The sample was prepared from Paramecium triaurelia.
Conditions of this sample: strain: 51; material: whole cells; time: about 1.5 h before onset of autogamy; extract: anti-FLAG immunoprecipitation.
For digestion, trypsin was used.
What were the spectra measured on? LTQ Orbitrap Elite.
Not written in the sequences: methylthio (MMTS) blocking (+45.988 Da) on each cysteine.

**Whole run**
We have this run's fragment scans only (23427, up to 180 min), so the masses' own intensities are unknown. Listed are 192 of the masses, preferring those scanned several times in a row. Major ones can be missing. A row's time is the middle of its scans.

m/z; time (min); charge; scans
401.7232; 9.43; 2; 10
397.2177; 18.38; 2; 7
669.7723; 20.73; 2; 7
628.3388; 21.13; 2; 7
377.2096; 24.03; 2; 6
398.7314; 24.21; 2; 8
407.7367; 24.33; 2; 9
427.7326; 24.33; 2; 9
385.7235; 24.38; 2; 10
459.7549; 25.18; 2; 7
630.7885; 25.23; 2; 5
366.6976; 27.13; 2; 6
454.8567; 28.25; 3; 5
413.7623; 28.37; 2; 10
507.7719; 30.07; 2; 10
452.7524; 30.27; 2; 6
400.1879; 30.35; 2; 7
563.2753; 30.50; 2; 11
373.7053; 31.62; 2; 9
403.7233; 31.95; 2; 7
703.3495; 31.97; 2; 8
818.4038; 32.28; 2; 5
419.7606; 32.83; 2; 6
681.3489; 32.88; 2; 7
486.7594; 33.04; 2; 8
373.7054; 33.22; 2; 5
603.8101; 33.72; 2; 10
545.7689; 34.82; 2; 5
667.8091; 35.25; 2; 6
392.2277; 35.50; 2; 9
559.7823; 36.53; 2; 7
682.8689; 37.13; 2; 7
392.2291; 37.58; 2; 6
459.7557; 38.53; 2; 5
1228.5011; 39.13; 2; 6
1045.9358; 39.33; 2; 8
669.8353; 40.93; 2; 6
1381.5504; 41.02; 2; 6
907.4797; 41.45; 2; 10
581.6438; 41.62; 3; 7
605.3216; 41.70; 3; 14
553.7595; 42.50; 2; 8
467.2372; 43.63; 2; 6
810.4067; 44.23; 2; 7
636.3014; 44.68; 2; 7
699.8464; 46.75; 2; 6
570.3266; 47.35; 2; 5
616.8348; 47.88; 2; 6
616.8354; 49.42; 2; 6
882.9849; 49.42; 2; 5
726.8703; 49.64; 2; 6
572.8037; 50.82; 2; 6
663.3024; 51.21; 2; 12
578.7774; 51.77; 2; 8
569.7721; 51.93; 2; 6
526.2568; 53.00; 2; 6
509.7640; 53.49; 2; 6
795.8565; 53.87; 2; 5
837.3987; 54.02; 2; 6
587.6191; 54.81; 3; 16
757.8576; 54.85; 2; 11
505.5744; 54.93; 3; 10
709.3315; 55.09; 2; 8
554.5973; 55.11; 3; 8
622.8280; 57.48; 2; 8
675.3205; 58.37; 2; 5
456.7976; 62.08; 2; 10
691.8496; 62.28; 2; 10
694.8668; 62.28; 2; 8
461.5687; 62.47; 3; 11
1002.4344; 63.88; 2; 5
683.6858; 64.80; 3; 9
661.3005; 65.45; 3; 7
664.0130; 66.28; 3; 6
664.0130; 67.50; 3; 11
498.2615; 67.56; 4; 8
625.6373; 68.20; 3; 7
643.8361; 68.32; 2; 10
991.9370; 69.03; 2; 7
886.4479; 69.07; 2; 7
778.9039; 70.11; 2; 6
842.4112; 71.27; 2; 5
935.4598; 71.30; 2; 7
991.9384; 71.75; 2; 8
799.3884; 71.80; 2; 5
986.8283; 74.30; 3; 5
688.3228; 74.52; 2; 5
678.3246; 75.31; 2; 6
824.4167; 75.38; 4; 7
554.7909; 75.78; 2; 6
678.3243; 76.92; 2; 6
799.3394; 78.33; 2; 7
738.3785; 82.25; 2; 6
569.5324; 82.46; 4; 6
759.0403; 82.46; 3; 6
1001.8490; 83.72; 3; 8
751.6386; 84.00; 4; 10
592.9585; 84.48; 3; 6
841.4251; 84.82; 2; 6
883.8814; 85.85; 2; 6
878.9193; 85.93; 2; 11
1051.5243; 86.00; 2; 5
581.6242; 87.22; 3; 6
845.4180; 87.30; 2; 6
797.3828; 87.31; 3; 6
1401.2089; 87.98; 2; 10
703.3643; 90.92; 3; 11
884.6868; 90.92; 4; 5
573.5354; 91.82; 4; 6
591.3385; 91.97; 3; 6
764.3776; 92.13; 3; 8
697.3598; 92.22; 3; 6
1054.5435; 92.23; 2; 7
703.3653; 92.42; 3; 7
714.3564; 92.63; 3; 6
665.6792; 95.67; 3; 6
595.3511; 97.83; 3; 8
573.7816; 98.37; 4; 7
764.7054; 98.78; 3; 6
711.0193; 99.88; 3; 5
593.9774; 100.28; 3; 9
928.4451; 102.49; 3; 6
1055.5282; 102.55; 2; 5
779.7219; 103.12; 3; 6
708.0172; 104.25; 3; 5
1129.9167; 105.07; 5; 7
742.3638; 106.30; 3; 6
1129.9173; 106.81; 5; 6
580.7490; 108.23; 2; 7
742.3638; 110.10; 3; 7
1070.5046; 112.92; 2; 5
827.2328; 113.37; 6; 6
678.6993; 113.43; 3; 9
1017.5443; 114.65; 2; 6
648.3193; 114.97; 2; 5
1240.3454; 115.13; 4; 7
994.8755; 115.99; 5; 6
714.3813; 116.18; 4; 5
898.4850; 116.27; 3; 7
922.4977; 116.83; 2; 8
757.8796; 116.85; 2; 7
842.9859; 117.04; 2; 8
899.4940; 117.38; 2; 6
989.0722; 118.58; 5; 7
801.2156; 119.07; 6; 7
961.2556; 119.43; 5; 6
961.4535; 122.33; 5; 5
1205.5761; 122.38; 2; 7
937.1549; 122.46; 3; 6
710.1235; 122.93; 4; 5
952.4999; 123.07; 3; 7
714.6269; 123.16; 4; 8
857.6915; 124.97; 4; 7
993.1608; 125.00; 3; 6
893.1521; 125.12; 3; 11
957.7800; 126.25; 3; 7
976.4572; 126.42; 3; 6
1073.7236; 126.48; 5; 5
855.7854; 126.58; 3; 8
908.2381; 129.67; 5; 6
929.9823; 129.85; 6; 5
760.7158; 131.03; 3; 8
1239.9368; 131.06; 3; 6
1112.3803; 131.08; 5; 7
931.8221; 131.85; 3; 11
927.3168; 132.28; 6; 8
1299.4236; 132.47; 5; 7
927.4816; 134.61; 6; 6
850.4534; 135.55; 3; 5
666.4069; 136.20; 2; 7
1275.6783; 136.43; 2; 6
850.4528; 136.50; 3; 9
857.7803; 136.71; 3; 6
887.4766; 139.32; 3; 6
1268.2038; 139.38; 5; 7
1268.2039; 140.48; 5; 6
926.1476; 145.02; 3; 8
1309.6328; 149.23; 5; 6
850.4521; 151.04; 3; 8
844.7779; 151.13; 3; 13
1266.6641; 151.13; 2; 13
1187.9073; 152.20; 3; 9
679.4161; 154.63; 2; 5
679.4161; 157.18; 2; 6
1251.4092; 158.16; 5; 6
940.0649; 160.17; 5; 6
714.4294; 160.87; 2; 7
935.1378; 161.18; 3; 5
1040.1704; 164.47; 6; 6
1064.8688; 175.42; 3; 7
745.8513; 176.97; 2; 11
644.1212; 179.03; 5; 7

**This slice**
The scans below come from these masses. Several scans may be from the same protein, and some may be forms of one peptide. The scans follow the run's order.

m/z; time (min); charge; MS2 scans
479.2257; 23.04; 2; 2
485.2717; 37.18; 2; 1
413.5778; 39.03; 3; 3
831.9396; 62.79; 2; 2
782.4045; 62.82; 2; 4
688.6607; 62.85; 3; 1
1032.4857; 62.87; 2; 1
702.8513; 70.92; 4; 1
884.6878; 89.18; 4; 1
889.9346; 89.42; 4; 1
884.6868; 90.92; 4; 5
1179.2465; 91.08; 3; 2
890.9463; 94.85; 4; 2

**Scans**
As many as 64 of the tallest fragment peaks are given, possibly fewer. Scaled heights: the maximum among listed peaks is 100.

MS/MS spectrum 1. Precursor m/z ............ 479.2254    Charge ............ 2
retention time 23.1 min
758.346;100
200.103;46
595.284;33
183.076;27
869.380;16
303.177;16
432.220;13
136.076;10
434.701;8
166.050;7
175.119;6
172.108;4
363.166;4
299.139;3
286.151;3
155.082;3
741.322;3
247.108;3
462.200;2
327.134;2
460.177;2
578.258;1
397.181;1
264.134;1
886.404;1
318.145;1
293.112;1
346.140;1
ID: AQYYEQR
Certainty: 0.99
Peak assignments: 136.076 imm Y; 172.108 a2; 175.119 y1; 183.076 b2-NH3; 200.103 b2; 286.151 y2-NH3; 293.112 internal YE; 299.139 internal YY-CO; 303.177 y2; 327.134 internal YY; 346.140 b3-NH3; 363.166 b3; 432.220 y3; 434.701 y6-H2O²⁺; 578.258 y4-NH3; 595.284 y4; 741.322 y5-NH3; 758.346 y5; 869.380 y6-NH3; 886.404 y6

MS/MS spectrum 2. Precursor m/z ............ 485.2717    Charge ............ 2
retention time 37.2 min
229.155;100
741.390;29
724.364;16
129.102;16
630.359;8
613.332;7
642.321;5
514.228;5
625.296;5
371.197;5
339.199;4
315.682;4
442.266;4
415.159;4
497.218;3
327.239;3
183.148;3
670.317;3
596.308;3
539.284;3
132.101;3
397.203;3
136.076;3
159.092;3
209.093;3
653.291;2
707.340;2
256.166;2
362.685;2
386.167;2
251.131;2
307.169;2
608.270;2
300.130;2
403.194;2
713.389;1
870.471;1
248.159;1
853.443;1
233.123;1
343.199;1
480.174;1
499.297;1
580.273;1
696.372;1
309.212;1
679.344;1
ID: VKVDGNQPL
Certainty: 0.99
Peak assignments: 132.101 y1; 229.155 y2; 300.130 internal GNQ; 307.169 b6²⁺; 327.239 b3; 343.199 internal KVD; 362.685 b7-NH3²⁺; 371.197 b7²⁺; 386.167 internal VDGN; 415.159 internal DGNQ; 442.266 b4; 596.308 b6-NH3; 613.332 b6; 625.296 y6-H2O; 724.364 b7-NH3; 741.390 b7; 853.443 y8-NH3; 870.471 y8

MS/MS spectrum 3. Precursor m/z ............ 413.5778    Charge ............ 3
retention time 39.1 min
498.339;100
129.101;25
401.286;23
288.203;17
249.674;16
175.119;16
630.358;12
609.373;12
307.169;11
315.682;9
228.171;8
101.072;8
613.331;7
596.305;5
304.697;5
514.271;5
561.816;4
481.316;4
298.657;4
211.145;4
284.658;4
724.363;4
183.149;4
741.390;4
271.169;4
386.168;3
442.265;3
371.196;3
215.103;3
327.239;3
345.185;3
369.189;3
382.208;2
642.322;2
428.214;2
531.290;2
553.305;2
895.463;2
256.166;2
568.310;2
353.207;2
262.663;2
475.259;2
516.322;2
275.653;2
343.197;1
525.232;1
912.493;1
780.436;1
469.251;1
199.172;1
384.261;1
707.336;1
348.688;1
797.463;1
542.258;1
Relative to scan 2, the neutral mass is about 269.18 Da heavier. Shared peaks include that scan's b3, b4, b6, b6²⁺, b7 and b7²⁺. Moved by the same mass: that scan's y1 to 401.286 (y3 here), y2 to 498.339 (y4 here).
ID: VKVDGNQPLIR
Certainty: 0.98
Peak assignments: 101.072 imm Q; 175.119 y1; 211.145 b2-NH3; 215.103 internal VD; 228.171 b2; 249.674 y4²⁺; 288.203 y2; 298.657 b6-NH3²⁺; 307.169 b6²⁺; 327.239 b3; 343.197 internal KVD; 371.196 b7²⁺; 384.261 y3-NH3; 386.168 internal VDGN; 401.286 y3; 442.265 b4; 481.316 y4-NH3; 498.339 y4; 561.816 y10-NH3²⁺; 596.305 b6-NH3; 609.373 y5-NH3; 613.331 b6; 724.363 b7-NH3; 741.390 b7; 780.436 y7-NH3; 797.463 y7; 895.463 y8-NH3; 912.493 y8

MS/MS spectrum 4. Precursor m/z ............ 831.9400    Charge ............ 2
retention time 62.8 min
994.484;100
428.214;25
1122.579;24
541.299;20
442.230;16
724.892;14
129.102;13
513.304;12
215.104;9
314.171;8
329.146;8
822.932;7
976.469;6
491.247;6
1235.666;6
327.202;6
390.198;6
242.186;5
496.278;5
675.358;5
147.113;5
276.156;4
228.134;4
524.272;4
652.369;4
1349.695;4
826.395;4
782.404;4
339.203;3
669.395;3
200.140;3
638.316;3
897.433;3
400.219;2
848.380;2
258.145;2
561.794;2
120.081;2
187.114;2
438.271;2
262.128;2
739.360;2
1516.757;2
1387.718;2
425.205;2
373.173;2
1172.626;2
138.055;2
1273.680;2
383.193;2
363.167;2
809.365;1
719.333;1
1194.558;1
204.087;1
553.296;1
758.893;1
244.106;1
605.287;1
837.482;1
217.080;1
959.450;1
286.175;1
ID: VDVNLKPASTFTNEK
Certainty: 0.99
Peak assignments: 120.081 imm F; 129.102 y1-H2O; 147.113 y1; 200.140 internal NL-CO; 215.104 b2; 228.134 internal NL; 242.186 internal LK; 258.145 y2-H2O; 276.156 y2; 286.175 a3; 314.171 b3; 327.202 internal VNL; 329.146 internal DVN; 363.167 internal FTN; 373.173 y3-NH3; 390.198 y3; 400.219 a4; 428.214 b4; 442.230 internal DVNL; 491.247 y4; 513.304 a5; 524.272 b5-NH3; 541.299 b5; 561.794 y10²⁺; 638.316 y5; 652.369 b6-NH3; 669.395 b6; 675.358 y12²⁺; 724.892 y13²⁺; 739.360 y6; 758.893 b14²⁺; 782.404 y14²⁺; 809.365 y7-NH3; 822.932 parent-H2O²⁺; 826.395 y7; 837.482 b8; 897.433 y8; 976.469 y9-H2O; 994.484 y9; 1122.579 y10; 1172.626 b11; 1235.666 y11; 1273.680 b12; 1349.695 y12; 1387.718 b13; 1516.757 b14

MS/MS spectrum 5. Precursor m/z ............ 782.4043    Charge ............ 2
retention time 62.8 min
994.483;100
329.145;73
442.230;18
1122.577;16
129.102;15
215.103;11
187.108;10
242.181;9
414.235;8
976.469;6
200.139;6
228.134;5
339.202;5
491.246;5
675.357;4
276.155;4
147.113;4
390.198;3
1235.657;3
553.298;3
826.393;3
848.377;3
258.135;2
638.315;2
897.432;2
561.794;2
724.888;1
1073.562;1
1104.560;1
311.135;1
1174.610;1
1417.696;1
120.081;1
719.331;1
Against scan 4, the neutral mass is about 99.07 Da lighter. Shared peaks include scan 4's y7, y8, y9, y10, y10²⁺, y11, y12²⁺ and y13²⁺. Shifted by that mass: scan 4's b3 to 215.103 (b2 here), b4 to 329.145 (b3 here), b5 to 442.230 (b4 here), b11 to 1073.562 (b10 here), b12 to 1174.610 (b11 here).
ID: DVNLKPASTFTNEK
Certainty: 0.99
Peak assignments: 120.081 imm F; 129.102 y1-H2O; 147.113 y1; 187.108 a2; 200.139 internal NL-CO; 215.103 b2; 228.134 internal NL; 276.155 y2; 311.135 b3-H2O; 329.145 b3; 390.198 y3; 414.235 a4; 442.230 b4; 491.246 y4; 553.298 b5-NH3; 561.794 y10²⁺; 638.315 y5; 675.357 y12²⁺; 724.888 y13²⁺; 826.393 y7; 897.432 y8; 976.469 y9-H2O; 994.483 y9; 1073.562 b10; 1104.560 y10-H2O; 1122.577 y10; 1174.610 b11; 1235.657 y11; 1417.696 b13

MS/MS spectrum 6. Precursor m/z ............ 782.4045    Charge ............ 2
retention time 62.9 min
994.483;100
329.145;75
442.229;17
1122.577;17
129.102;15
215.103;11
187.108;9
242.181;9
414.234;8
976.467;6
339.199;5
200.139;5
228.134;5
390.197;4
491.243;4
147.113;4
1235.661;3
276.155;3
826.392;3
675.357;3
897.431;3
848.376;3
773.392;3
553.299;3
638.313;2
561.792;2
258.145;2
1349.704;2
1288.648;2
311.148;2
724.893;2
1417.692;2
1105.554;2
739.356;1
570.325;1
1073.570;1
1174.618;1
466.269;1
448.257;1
The same precursor as scan 5 and at about the same time. The peaks in common include that scan's y7, y8, y9, y10, y10²⁺, y11, y12²⁺ and y13²⁺.
ID: DVNLKPASTFTNEK
Certainty: 0.99
Peak assignments: 129.102 y1-H2O; 147.113 y1; 187.108 a2; 200.139 internal NL-CO; 215.103 b2; 228.134 internal NL; 258.145 y2-H2O; 276.155 y2; 329.145 b3; 390.197 y3; 414.234 a4; 442.229 b4; 491.243 y4; 553.299 b5-NH3; 561.792 y10²⁺; 570.325 b5; 638.313 y5; 675.357 y12²⁺; 724.893 y13²⁺; 739.356 y6; 773.392 parent-H2O²⁺; 826.392 y7; 897.431 y8; 976.467 y9-H2O; 994.483 y9; 1073.570 b10; 1105.554 y10-NH3; 1122.577 y10; 1174.618 b11; 1235.661 y11; 1288.648 b12; 1349.704 y12; 1417.692 b13

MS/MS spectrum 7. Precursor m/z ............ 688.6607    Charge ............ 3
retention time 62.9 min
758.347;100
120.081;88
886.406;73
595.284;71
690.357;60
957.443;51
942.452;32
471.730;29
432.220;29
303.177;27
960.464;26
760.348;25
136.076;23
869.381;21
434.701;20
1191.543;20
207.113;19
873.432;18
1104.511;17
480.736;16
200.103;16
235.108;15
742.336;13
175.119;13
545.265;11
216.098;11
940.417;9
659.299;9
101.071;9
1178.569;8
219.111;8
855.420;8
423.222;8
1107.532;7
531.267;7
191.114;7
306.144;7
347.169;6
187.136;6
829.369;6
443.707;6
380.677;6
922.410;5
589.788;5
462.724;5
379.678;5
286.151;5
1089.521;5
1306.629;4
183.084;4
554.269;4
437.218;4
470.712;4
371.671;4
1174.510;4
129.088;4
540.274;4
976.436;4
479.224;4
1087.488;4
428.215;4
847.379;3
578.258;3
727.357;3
Relative to scan 1, the neutral mass is about 1106.52 Da heavier. The peaks in common include scan 1's y1, y2, y3, y4, y5 and y6. Shifted by that mass: scan 1's b2 to 1306.629 (b12 here).
ID: TNEKGETISFAQYYEQR
Certainty: 0.99
Peak assignments: 101.071 imm Q; 120.081 imm F; 136.076 imm Y; 175.119 y1; 200.103 internal AQ; 207.113 internal SF-CO; 216.098 b2; 219.111 internal FA; 235.108 internal SF; 286.151 y2-NH3; 303.177 y2; 306.144 internal SFA; 347.169 internal FAQ; 371.671 b7-H2O²⁺; 379.678 y5²⁺; 380.677 b7²⁺; 428.215 b8-H2O²⁺; 432.220 y3; 434.701 y6-H2O²⁺; 437.218 b8²⁺; 443.707 y6²⁺; 470.712 y7-NH3²⁺; 471.730 b9-H2O²⁺; 479.224 y7²⁺; 480.736 b9²⁺; 545.265 b10-H2O²⁺; 554.269 b10²⁺; 578.258 y4-NH3; 589.788 b11²⁺; 595.284 y4; 659.299 b6; 742.336 b7-H2O; 758.347 y5; 760.348 b7; 855.420 b8-H2O; 869.381 y6-NH3; 873.432 b8; 886.406 y6; 940.417 y7-NH3; 942.452 b9-H2O; 957.443 y7; 960.464 b9; 1087.488 y8-NH3; 1089.521 b10-H2O; 1104.511 y8; 1107.532 b10; 1174.510 y9-NH3; 1178.569 b11; 1191.543 y9; 1306.629 b12

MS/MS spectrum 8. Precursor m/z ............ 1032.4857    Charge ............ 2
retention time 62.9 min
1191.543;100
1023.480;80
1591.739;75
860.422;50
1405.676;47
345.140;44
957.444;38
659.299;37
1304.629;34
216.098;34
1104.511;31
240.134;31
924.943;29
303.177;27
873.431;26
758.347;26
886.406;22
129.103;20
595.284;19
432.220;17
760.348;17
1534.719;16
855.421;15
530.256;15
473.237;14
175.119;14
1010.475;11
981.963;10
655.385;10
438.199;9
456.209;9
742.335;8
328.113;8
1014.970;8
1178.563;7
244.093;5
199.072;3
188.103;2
The same neutral mass as scan 7, at another charge and at about the same time. The peaks in common include that scan's y2, y3, y4, y5, y6, y7, y8 and y9.
ID: TNEKGETISFAQYYEQR
Certainty: 0.99
Peak assignments: 175.119 y1; 188.103 a2; 199.072 b2-NH3; 216.098 b2; 244.093 internal NE; 303.177 y2; 328.113 b3-NH3; 345.140 b3; 432.220 y3; 456.209 b4-NH3; 473.237 b4; 530.256 b5; 595.284 y4; 659.299 b6; 742.335 b7-H2O; 758.347 y5; 760.348 b7; 855.421 b8-H2O; 860.422 y14²⁺; 873.431 b8; 886.406 y6; 924.943 y15²⁺; 957.444 y7; 981.963 y16²⁺; 1023.480 parent-H2O²⁺; 1104.511 y8; 1178.563 b11; 1191.543 y9; 1304.629 y10; 1405.676 y11; 1534.719 y12; 1591.739 y13

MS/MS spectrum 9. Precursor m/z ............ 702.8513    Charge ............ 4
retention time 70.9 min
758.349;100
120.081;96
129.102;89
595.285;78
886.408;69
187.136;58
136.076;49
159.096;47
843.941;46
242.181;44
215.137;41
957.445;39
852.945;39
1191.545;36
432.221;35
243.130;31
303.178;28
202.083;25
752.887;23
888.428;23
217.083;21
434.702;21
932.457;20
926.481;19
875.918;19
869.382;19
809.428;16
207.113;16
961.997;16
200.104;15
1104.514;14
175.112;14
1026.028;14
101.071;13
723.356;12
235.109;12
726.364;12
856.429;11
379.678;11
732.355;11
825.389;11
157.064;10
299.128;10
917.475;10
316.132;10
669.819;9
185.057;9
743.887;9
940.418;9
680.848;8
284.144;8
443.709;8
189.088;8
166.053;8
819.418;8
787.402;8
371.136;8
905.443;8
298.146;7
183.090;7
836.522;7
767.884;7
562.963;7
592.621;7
Compared with scan 7, the neutral mass is about 744.42 Da heavier. The peaks in common include scan 7's y4, y5, y5²⁺, y6, y6²⁺, y7, y8 and y9. Moved by the same mass, divided by the ion's charge: scan 7's b7²⁺ to 752.887 (b14²⁺ here), b8²⁺ to 809.428 (b15²⁺ here), b9²⁺ to 852.945 (b16²⁺ here), b10²⁺ to 926.481 (b17²⁺ here), b11²⁺ to 961.997 (b18²⁺ here).
ID: LKPASTFTNEKGETISFAQYYEQR
Certainty: 0.90
Peak assignments: 101.071 imm Q; 120.081 imm F; 136.076 imm Y; 189.088 internal ST; 200.104 internal AQ; 207.113 internal SF-CO; 235.109 internal SF; 298.146 y4²⁺; 303.178 y2; 379.678 y5²⁺; 432.221 y3; 434.702 y6-H2O²⁺; 443.709 y6²⁺; 595.285 y4; 743.887 b14-H2O²⁺; 752.887 b14²⁺; 758.349 y5; 809.428 b15²⁺; 843.941 b16-H2O²⁺; 852.945 b16²⁺; 869.382 y6-NH3; 886.408 y6; 917.475 b17-H2O²⁺; 926.481 b17²⁺; 940.418 y7-NH3; 957.445 y7; 961.997 b18²⁺; 1026.028 b19²⁺; 1104.514 y8; 1191.545 y9

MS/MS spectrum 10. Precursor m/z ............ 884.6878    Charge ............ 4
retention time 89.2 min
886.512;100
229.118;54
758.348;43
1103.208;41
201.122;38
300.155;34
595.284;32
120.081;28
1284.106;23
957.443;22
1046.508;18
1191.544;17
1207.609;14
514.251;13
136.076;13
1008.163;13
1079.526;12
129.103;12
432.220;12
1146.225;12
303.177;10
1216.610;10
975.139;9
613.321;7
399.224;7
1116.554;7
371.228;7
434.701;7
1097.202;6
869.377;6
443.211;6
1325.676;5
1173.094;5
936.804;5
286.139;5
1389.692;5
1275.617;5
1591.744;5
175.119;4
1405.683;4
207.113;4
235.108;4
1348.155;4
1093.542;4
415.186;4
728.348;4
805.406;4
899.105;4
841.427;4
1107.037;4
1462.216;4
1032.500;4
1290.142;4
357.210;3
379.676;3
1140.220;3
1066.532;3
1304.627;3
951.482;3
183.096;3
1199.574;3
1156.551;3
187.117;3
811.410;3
Compared with scan 9, the neutral mass is about 727.35 Da heavier. The peaks in common include scan 9's y2, y3, y4, y5, y5²⁺, y7 and y9. Moved by the same mass, divided by the ion's charge: scan 9's b14²⁺ to 1116.554 (b21²⁺ here), b15²⁺ to 1173.094 (b22²⁺ here), b16²⁺ to 1216.610 (b23²⁺ here), b17²⁺ to 1290.142 (b24²⁺ here), b19²⁺ to 1389.692 (b26²⁺ here).
ID: VEAVDVN[Deamidated]LKPASTFTNEKGETISFAQYYEQR
Certainty: 0.98
Peak assignments: 120.081 imm F; 136.076 imm Y; 175.119 y1; 201.122 a2; 207.113 internal SF-CO; 229.118 b2; 235.108 internal SF; 286.139 internal AVD; 300.155 b3; 303.177 y2; 371.228 a4; 379.676 y5²⁺; 399.224 b4; 415.186 internal EAVD; 432.220 y3; 434.701 y6-H2O²⁺; 443.211 internal DVN[Deamidated]L; 514.251 b5; 595.284 y4; 613.321 b6; 728.348 b7; 758.348 y5; 811.410 b23³⁺; 841.427 b8; 869.377 y6-NH3; 899.105 y23³⁺; 936.804 y24³⁺; 957.443 y7; 975.139 y25³⁺; 1008.163 y26³⁺; 1046.508 y27³⁺; 1079.526 y28³⁺; 1103.208 y29³⁺; 1116.554 b21²⁺; 1146.225 y30³⁺; 1156.551 y19²⁺; 1173.094 b22²⁺; 1191.544 y9; 1207.609 b12-NH3; 1216.610 b23²⁺; 1284.106 y22²⁺; 1290.142 b24²⁺; 1304.627 y10; 1348.155 y23²⁺; 1389.692 b26²⁺; 1405.683 y11; 1462.216 y25²⁺; 1591.744 y13

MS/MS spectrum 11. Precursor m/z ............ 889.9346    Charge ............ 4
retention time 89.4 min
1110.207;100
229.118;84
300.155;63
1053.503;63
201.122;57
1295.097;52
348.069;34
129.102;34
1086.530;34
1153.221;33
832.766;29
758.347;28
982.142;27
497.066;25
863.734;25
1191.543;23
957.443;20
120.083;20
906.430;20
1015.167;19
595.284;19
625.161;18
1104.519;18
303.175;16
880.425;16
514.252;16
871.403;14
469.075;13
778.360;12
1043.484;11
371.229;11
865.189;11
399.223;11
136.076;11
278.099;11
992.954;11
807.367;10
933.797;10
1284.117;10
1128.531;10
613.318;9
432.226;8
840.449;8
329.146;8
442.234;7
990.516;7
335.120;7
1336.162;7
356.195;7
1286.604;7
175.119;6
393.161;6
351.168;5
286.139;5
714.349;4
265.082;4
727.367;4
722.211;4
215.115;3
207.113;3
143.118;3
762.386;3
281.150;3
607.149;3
Compared with scan 10, the neutral mass is about 20.99 Da heavier. The peaks in common include scan 10's b5, b6, y1, y2, y4, y5, y7 and y9. Moved by the same mass, divided by the ion's charge: scan 10's y25³⁺ to 982.142, y26³⁺ to 1015.167, y27³⁺ to 1053.503, y28³⁺ to 1086.530, y29³⁺ to 1110.207.
ID: VEAVDVNLKPASTFTNEKGETISFAQYYEQR with a sodium ion in place of a proton (+21.982 Da) (unlocalised)
Certainty: 0.90
Peak assignments: 120.083 imm F; 136.076 imm Y; 175.119 y1; 201.122 a2; 229.118 b2; 286.139 internal AVD; 300.155 b3; 303.175 y2; 329.146 internal DVN; 371.229 a4; 399.223 b4; 514.252 b5; 595.284 y4; 613.318 b6; 727.367 b7; 758.347 y5; 807.367 y13²⁺; 840.449 b8; 863.734 y22³⁺; 871.403 y14²⁺; 906.430 y23³⁺; 933.797 b26³⁺; 957.443 y7; 982.142 y25³⁺; 992.954 y16²⁺; 1015.167 y26³⁺; 1043.484 y17²⁺; 1053.503 y27³⁺; 1086.530 y28³⁺; 1104.519 y8; 1110.207 y29³⁺; 1153.221 y30³⁺; 1191.543 y9; 1286.604 y10-H2O; 1295.097 y22²⁺; 1336.162 b25²⁺

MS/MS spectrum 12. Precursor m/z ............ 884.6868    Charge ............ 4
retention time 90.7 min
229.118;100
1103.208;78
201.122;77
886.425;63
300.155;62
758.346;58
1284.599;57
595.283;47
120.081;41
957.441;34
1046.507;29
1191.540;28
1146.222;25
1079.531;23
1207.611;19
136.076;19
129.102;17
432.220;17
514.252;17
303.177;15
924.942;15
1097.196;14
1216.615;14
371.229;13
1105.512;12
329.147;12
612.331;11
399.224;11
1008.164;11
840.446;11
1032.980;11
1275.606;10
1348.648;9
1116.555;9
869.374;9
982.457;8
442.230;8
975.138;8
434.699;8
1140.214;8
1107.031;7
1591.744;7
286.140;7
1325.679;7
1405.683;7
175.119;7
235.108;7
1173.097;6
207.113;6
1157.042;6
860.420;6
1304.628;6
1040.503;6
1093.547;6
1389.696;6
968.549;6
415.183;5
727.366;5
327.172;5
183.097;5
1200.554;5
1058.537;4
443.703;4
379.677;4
Same precursor as scan 10, but 2 min later. A modification may sit on another residue here, which would move the fragments between the two sites. Recurring here: scan 10's y11, y13, y25³⁺, y26³⁺, y27³⁺, y28³⁺, y29³⁺ and y30³⁺.
ID: VEAVDVNLKPASTFTN[Deamidated]EKGETISFAQYYEQR
Certainty: 0.99
Peak assignments: 120.081 imm F; 136.076 imm Y; 175.119 y1; 201.122 a2; 207.113 internal SF-CO; 229.118 b2; 235.108 internal SF; 286.140 internal AVD; 300.155 b3; 303.177 y2; 329.147 internal DVN; 371.229 a4; 379.677 y5²⁺; 399.224 b4; 415.183 internal EAVD; 432.220 y3; 434.699 y6-H2O²⁺; 442.230 internal DVNL; 443.703 y6²⁺; 514.252 b5; 595.283 y4; 612.331 b12²⁺; 727.366 b7; 758.346 y5; 840.446 b8; 860.420 y14²⁺; 869.374 y6-NH3; 924.942 y15²⁺; 957.441 y7; 968.549 b9; 975.138 y25³⁺; 982.457 y16²⁺; 1008.164 y26³⁺; 1032.980 y17²⁺; 1046.507 y27³⁺; 1079.531 y28³⁺; 1103.208 y29³⁺; 1116.555 b21²⁺; 1146.222 y30³⁺; 1157.042 y19²⁺; 1173.097 b22²⁺; 1191.540 y9; 1200.554 y20²⁺; 1207.611 b23-H2O²⁺; 1216.615 b23²⁺; 1284.599 y22²⁺; 1304.628 y10; 1348.648 y23²⁺; 1389.696 b26²⁺; 1405.683 y11; 1591.744 y13

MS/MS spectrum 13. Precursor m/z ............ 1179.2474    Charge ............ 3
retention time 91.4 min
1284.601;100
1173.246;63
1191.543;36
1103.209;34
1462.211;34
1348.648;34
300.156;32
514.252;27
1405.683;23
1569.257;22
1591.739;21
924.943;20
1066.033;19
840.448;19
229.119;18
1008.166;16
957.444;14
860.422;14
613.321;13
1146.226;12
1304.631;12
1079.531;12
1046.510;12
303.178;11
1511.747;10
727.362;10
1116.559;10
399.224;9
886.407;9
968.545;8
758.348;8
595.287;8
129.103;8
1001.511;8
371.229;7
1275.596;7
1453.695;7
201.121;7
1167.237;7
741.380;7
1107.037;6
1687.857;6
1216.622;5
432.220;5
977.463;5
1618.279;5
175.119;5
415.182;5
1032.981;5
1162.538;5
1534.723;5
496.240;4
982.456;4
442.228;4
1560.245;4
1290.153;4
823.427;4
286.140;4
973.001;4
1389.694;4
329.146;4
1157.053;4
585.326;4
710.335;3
The same neutral mass as scan 10, at another charge, but 2 min later. A modification may sit on another residue here, which would move the fragments between the two sites. The peaks in common include scan 10's y9, y10, y11, y13, y25²⁺, y28³⁺, y29³⁺ and y30³⁺.
ID: VEAVDVNLKPASTFTN[Deamidated]EKGETISFAQYYEQR
Certainty: 0.99
Peak assignments: 175.119 y1; 201.121 a2; 229.119 b2; 286.140 internal AVD; 300.156 b3; 303.178 y2; 329.146 internal DVN; 371.229 a4; 399.224 b4; 415.182 internal EAVD; 432.220 y3; 442.228 internal DVNL; 496.240 b5-H2O; 514.252 b5; 585.326 a6; 595.287 y4; 613.321 b6; 710.335 b7-NH3; 727.362 b7; 758.348 y5; 823.427 b8-NH3; 840.448 b8; 860.422 y14²⁺; 886.407 y6; 924.943 y15²⁺; 957.444 y7; 968.545 b9; 973.001 b18²⁺; 982.456 y16²⁺; 1001.511 b19²⁺; 1032.981 y17²⁺; 1066.033 b20²⁺; 1079.531 y28³⁺; 1103.209 y29³⁺; 1116.559 b21²⁺; 1146.226 y30³⁺; 1173.246 parent-H2O³⁺; 1191.543 y9; 1216.622 b23²⁺; 1275.596 y22-H2O²⁺; 1284.601 y22²⁺; 1290.153 b24²⁺; 1304.631 y10; 1348.648 y23²⁺; 1389.694 b26²⁺; 1405.683 y11; 1453.695 y25-NH3²⁺; 1462.211 y25²⁺; 1511.747 y26²⁺; 1534.723 y12; 1560.245 y27-H2O²⁺; 1569.257 y27²⁺; 1591.739 y13; 1687.857 b16

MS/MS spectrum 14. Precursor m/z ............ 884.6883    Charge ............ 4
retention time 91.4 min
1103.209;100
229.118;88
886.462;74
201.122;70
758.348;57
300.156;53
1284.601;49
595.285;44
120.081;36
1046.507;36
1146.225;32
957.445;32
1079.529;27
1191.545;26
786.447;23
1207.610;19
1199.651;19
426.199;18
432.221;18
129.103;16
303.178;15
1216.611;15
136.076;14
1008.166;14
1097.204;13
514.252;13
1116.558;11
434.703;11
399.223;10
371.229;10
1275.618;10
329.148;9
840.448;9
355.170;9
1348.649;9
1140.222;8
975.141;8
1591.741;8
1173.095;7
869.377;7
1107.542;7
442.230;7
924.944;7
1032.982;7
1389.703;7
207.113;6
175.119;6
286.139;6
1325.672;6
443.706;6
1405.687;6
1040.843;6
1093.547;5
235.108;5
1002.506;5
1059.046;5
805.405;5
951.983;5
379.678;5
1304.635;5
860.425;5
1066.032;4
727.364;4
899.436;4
The same precursor as scan 10, but 2 min later. A modification may sit on another residue here, which would move the fragments between the two sites. Shared peaks include scan 10's y11, y13, y25³⁺, y26³⁺, y27³⁺, y28³⁺, y29³⁺ and y30³⁺.
ID: VEAVDVNLKPASTFTN[Deamidated]EKGETISFAQYYEQR
Certainty: 0.95
Peak assignments: 120.081 imm F; 136.076 imm Y; 175.119 y1; 201.122 a2; 207.113 internal SF-CO; 229.118 b2; 235.108 internal SF; 286.139 internal AVD; 300.156 b3; 303.178 y2; 329.148 internal DVN; 371.229 a4; 379.678 y5²⁺; 399.223 b4; 432.221 y3; 434.703 y6-H2O²⁺; 442.230 internal DVNL; 443.706 y6²⁺; 514.252 b5; 595.285 y4; 727.364 b7; 758.348 y5; 840.448 b8; 860.425 y14²⁺; 869.377 y6-NH3; 899.436 y23³⁺; 924.944 y15²⁺; 957.445 y7; 975.141 y25³⁺; 1008.166 y26³⁺; 1032.982 y17²⁺; 1046.507 y27³⁺; 1066.032 b20²⁺; 1079.529 y28³⁺; 1103.209 y29³⁺; 1107.542 b21-H2O²⁺; 1116.558 b21²⁺; 1146.225 y30³⁺; 1173.095 b22²⁺; 1191.545 y9; 1207.610 b23-H2O²⁺; 1216.611 b23²⁺; 1284.601 y22²⁺; 1304.635 y10; 1325.672 b25²⁺; 1348.649 y23²⁺; 1389.703 b26²⁺; 1405.687 y11; 1591.741 y13

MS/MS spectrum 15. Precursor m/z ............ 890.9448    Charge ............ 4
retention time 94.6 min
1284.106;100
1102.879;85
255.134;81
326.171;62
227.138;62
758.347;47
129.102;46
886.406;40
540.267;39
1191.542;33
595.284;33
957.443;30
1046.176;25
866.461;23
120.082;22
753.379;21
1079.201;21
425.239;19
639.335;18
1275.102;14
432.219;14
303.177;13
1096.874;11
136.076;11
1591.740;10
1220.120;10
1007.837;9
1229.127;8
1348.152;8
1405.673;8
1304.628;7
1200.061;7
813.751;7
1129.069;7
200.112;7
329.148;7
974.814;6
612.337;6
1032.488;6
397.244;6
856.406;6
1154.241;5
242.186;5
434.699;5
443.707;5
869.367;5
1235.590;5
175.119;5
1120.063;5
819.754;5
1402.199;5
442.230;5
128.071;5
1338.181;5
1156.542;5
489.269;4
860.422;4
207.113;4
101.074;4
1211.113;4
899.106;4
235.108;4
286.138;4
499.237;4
Against scan 11, this peptide measures about 4.04 Da heavier. Shared peaks include that scan's y1, y2, y4, y5, y7 and y9. Moved by the same mass, divided by the ion's charge: that scan's b25²⁺ to 1338.181.
ID: [Delta:H(2)C(2)]-VEAVDVNLKPASTFTNEKGETISFAQYYEQR
Certainty: 0.90
Peak assignments: 120.082 imm F; 136.076 imm Y; 175.119 y1; 207.113 internal SF-CO; 227.138 a2; 235.108 internal SF; 242.186 internal LK; 255.134 b2; 286.138 internal AVD; 303.177 y2; 326.171 b3; 329.148 internal DVN; 397.244 a4; 425.239 b4; 432.219 y3; 434.699 y6-H2O²⁺; 442.230 internal DVNL; 443.707 y6²⁺; 489.269 b9-NH3²⁺; 540.267 b5; 595.284 y4; 639.335 b6; 753.379 b7; 758.347 y5; 819.754 b23³⁺; 856.406 y22³⁺; 860.422 y14²⁺; 866.461 b8; 886.406 y6; 899.106 y23³⁺; 957.443 y7; 974.814 y25³⁺; 1007.837 y26³⁺; 1032.488 y17²⁺; 1046.176 y27³⁺; 1079.201 y28³⁺; 1102.879 y29³⁺; 1120.063 b21-H2O²⁺; 1129.069 b21²⁺; 1156.542 y19²⁺; 1191.542 y9; 1200.061 y20²⁺; 1220.120 b23-H2O²⁺; 1229.127 b23²⁺; 1235.590 y21²⁺; 1275.102 y22-H2O²⁺; 1284.106 y22²⁺; 1304.628 y10; 1338.181 b25²⁺; 1348.152 y23²⁺; 1402.199 b26²⁺; 1405.673 y11; 1591.740 y13

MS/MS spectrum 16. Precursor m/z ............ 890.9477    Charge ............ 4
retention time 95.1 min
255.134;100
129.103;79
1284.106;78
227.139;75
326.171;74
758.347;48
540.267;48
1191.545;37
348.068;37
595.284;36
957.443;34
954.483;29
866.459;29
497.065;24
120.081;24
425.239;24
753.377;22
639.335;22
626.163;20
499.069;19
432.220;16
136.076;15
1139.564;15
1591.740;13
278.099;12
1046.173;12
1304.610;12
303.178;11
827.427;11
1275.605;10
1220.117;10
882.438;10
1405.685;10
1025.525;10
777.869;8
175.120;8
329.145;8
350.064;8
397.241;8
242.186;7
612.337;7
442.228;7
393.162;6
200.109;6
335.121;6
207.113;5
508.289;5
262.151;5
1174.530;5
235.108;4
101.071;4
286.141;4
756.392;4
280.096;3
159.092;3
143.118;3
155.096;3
Same precursor as scan 15. Recurring here: scan 15's y4, y5, y7, y9, y11, y13, y22²⁺ and y27³⁺.
ID: [Delta:H(2)C(2)]-VEAVDVNLKPASTFTNEKGETISFAQYYEQR
Certainty: 0.90
Peak assignments: 101.071 imm Q; 120.081 imm F; 136.076 imm Y; 175.120 y1; 207.113 internal SF-CO; 227.139 a2; 235.108 internal SF; 242.186 internal LK; 255.134 b2; 286.141 internal AVD; 303.178 y2; 326.171 b3; 329.145 internal DVN; 425.239 b4; 432.220 y3; 442.228 internal DVNL; 540.267 b5; 595.284 y4; 639.335 b6; 753.377 b7; 758.347 y5; 866.459 b8; 957.443 y7; 1046.173 y27³⁺; 1191.545 y9; 1220.117 b23-H2O²⁺; 1275.605 y22-NH3²⁺; 1284.106 y22²⁺; 1405.685 y11; 1591.740 y13

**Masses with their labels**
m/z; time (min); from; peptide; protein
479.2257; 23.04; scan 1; AQYYEQR; Uncharacterized protein (A0A8S1VPL6)
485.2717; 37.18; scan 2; VKVDGNQPL; Uncharacterized protein (A0A8S1VPL6)
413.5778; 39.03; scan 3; VKVDGNQPLIR; Uncharacterized protein (A0A8S1VPL6)
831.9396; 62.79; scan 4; VDVNLKPASTFTNEK; Uncharacterized protein (A0A8S1VPL6)
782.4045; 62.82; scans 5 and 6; DVNLKPASTFTNEK; Uncharacterized protein (A0A8S1VPL6)
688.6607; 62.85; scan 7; TNEKGETISFAQYYEQR; Uncharacterized protein (A0A8S1VPL6)
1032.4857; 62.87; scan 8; TNEKGETISFAQYYEQR; Uncharacterized protein (A0A8S1VPL6)
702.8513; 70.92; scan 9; LKPASTFTNEKGETISFAQYYEQR; Uncharacterized protein (A0A8S1VPL6)
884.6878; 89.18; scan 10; VEAVDVN[Deamidated]LKPASTFTNEKGETISFAQYYEQR; Uncharacterized protein (A0A8S1VPL6)
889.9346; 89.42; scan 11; VEAVDVNLKPASTFTNEKGETISFAQYYEQR with a sodium ion in place of a proton (+21.982 Da) (unlocalised); Uncharacterized protein (A0A8S1VPL6)
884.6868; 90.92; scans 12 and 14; VEAVDVNLKPASTFTN[Deamidated]EKGETISFAQYYEQR; Uncharacterized protein (A0A8S1VPL6)
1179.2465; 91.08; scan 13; VEAVDVNLKPASTFTN[Deamidated]EKGETISFAQYYEQR; Uncharacterized protein (A0A8S1VPL6)
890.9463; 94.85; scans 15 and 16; [Delta:H(2)C(2)]-VEAVDVNLKPASTFTNEKGETISFAQYYEQR; Uncharacterized protein (A0A8S1VPL6)

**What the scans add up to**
- Scans 1, 2, 3, 4, 5, 6, 7, 8, 9, 10, 11, 12, 13, 14, 15 and 16: 8 peptides of Uncharacterized protein (POCTA_138.1.T0710179, A0A8S1VPL6, Paramecium octaurelia). These scans cover residues 211-241 and 244-254 of its 774 residues.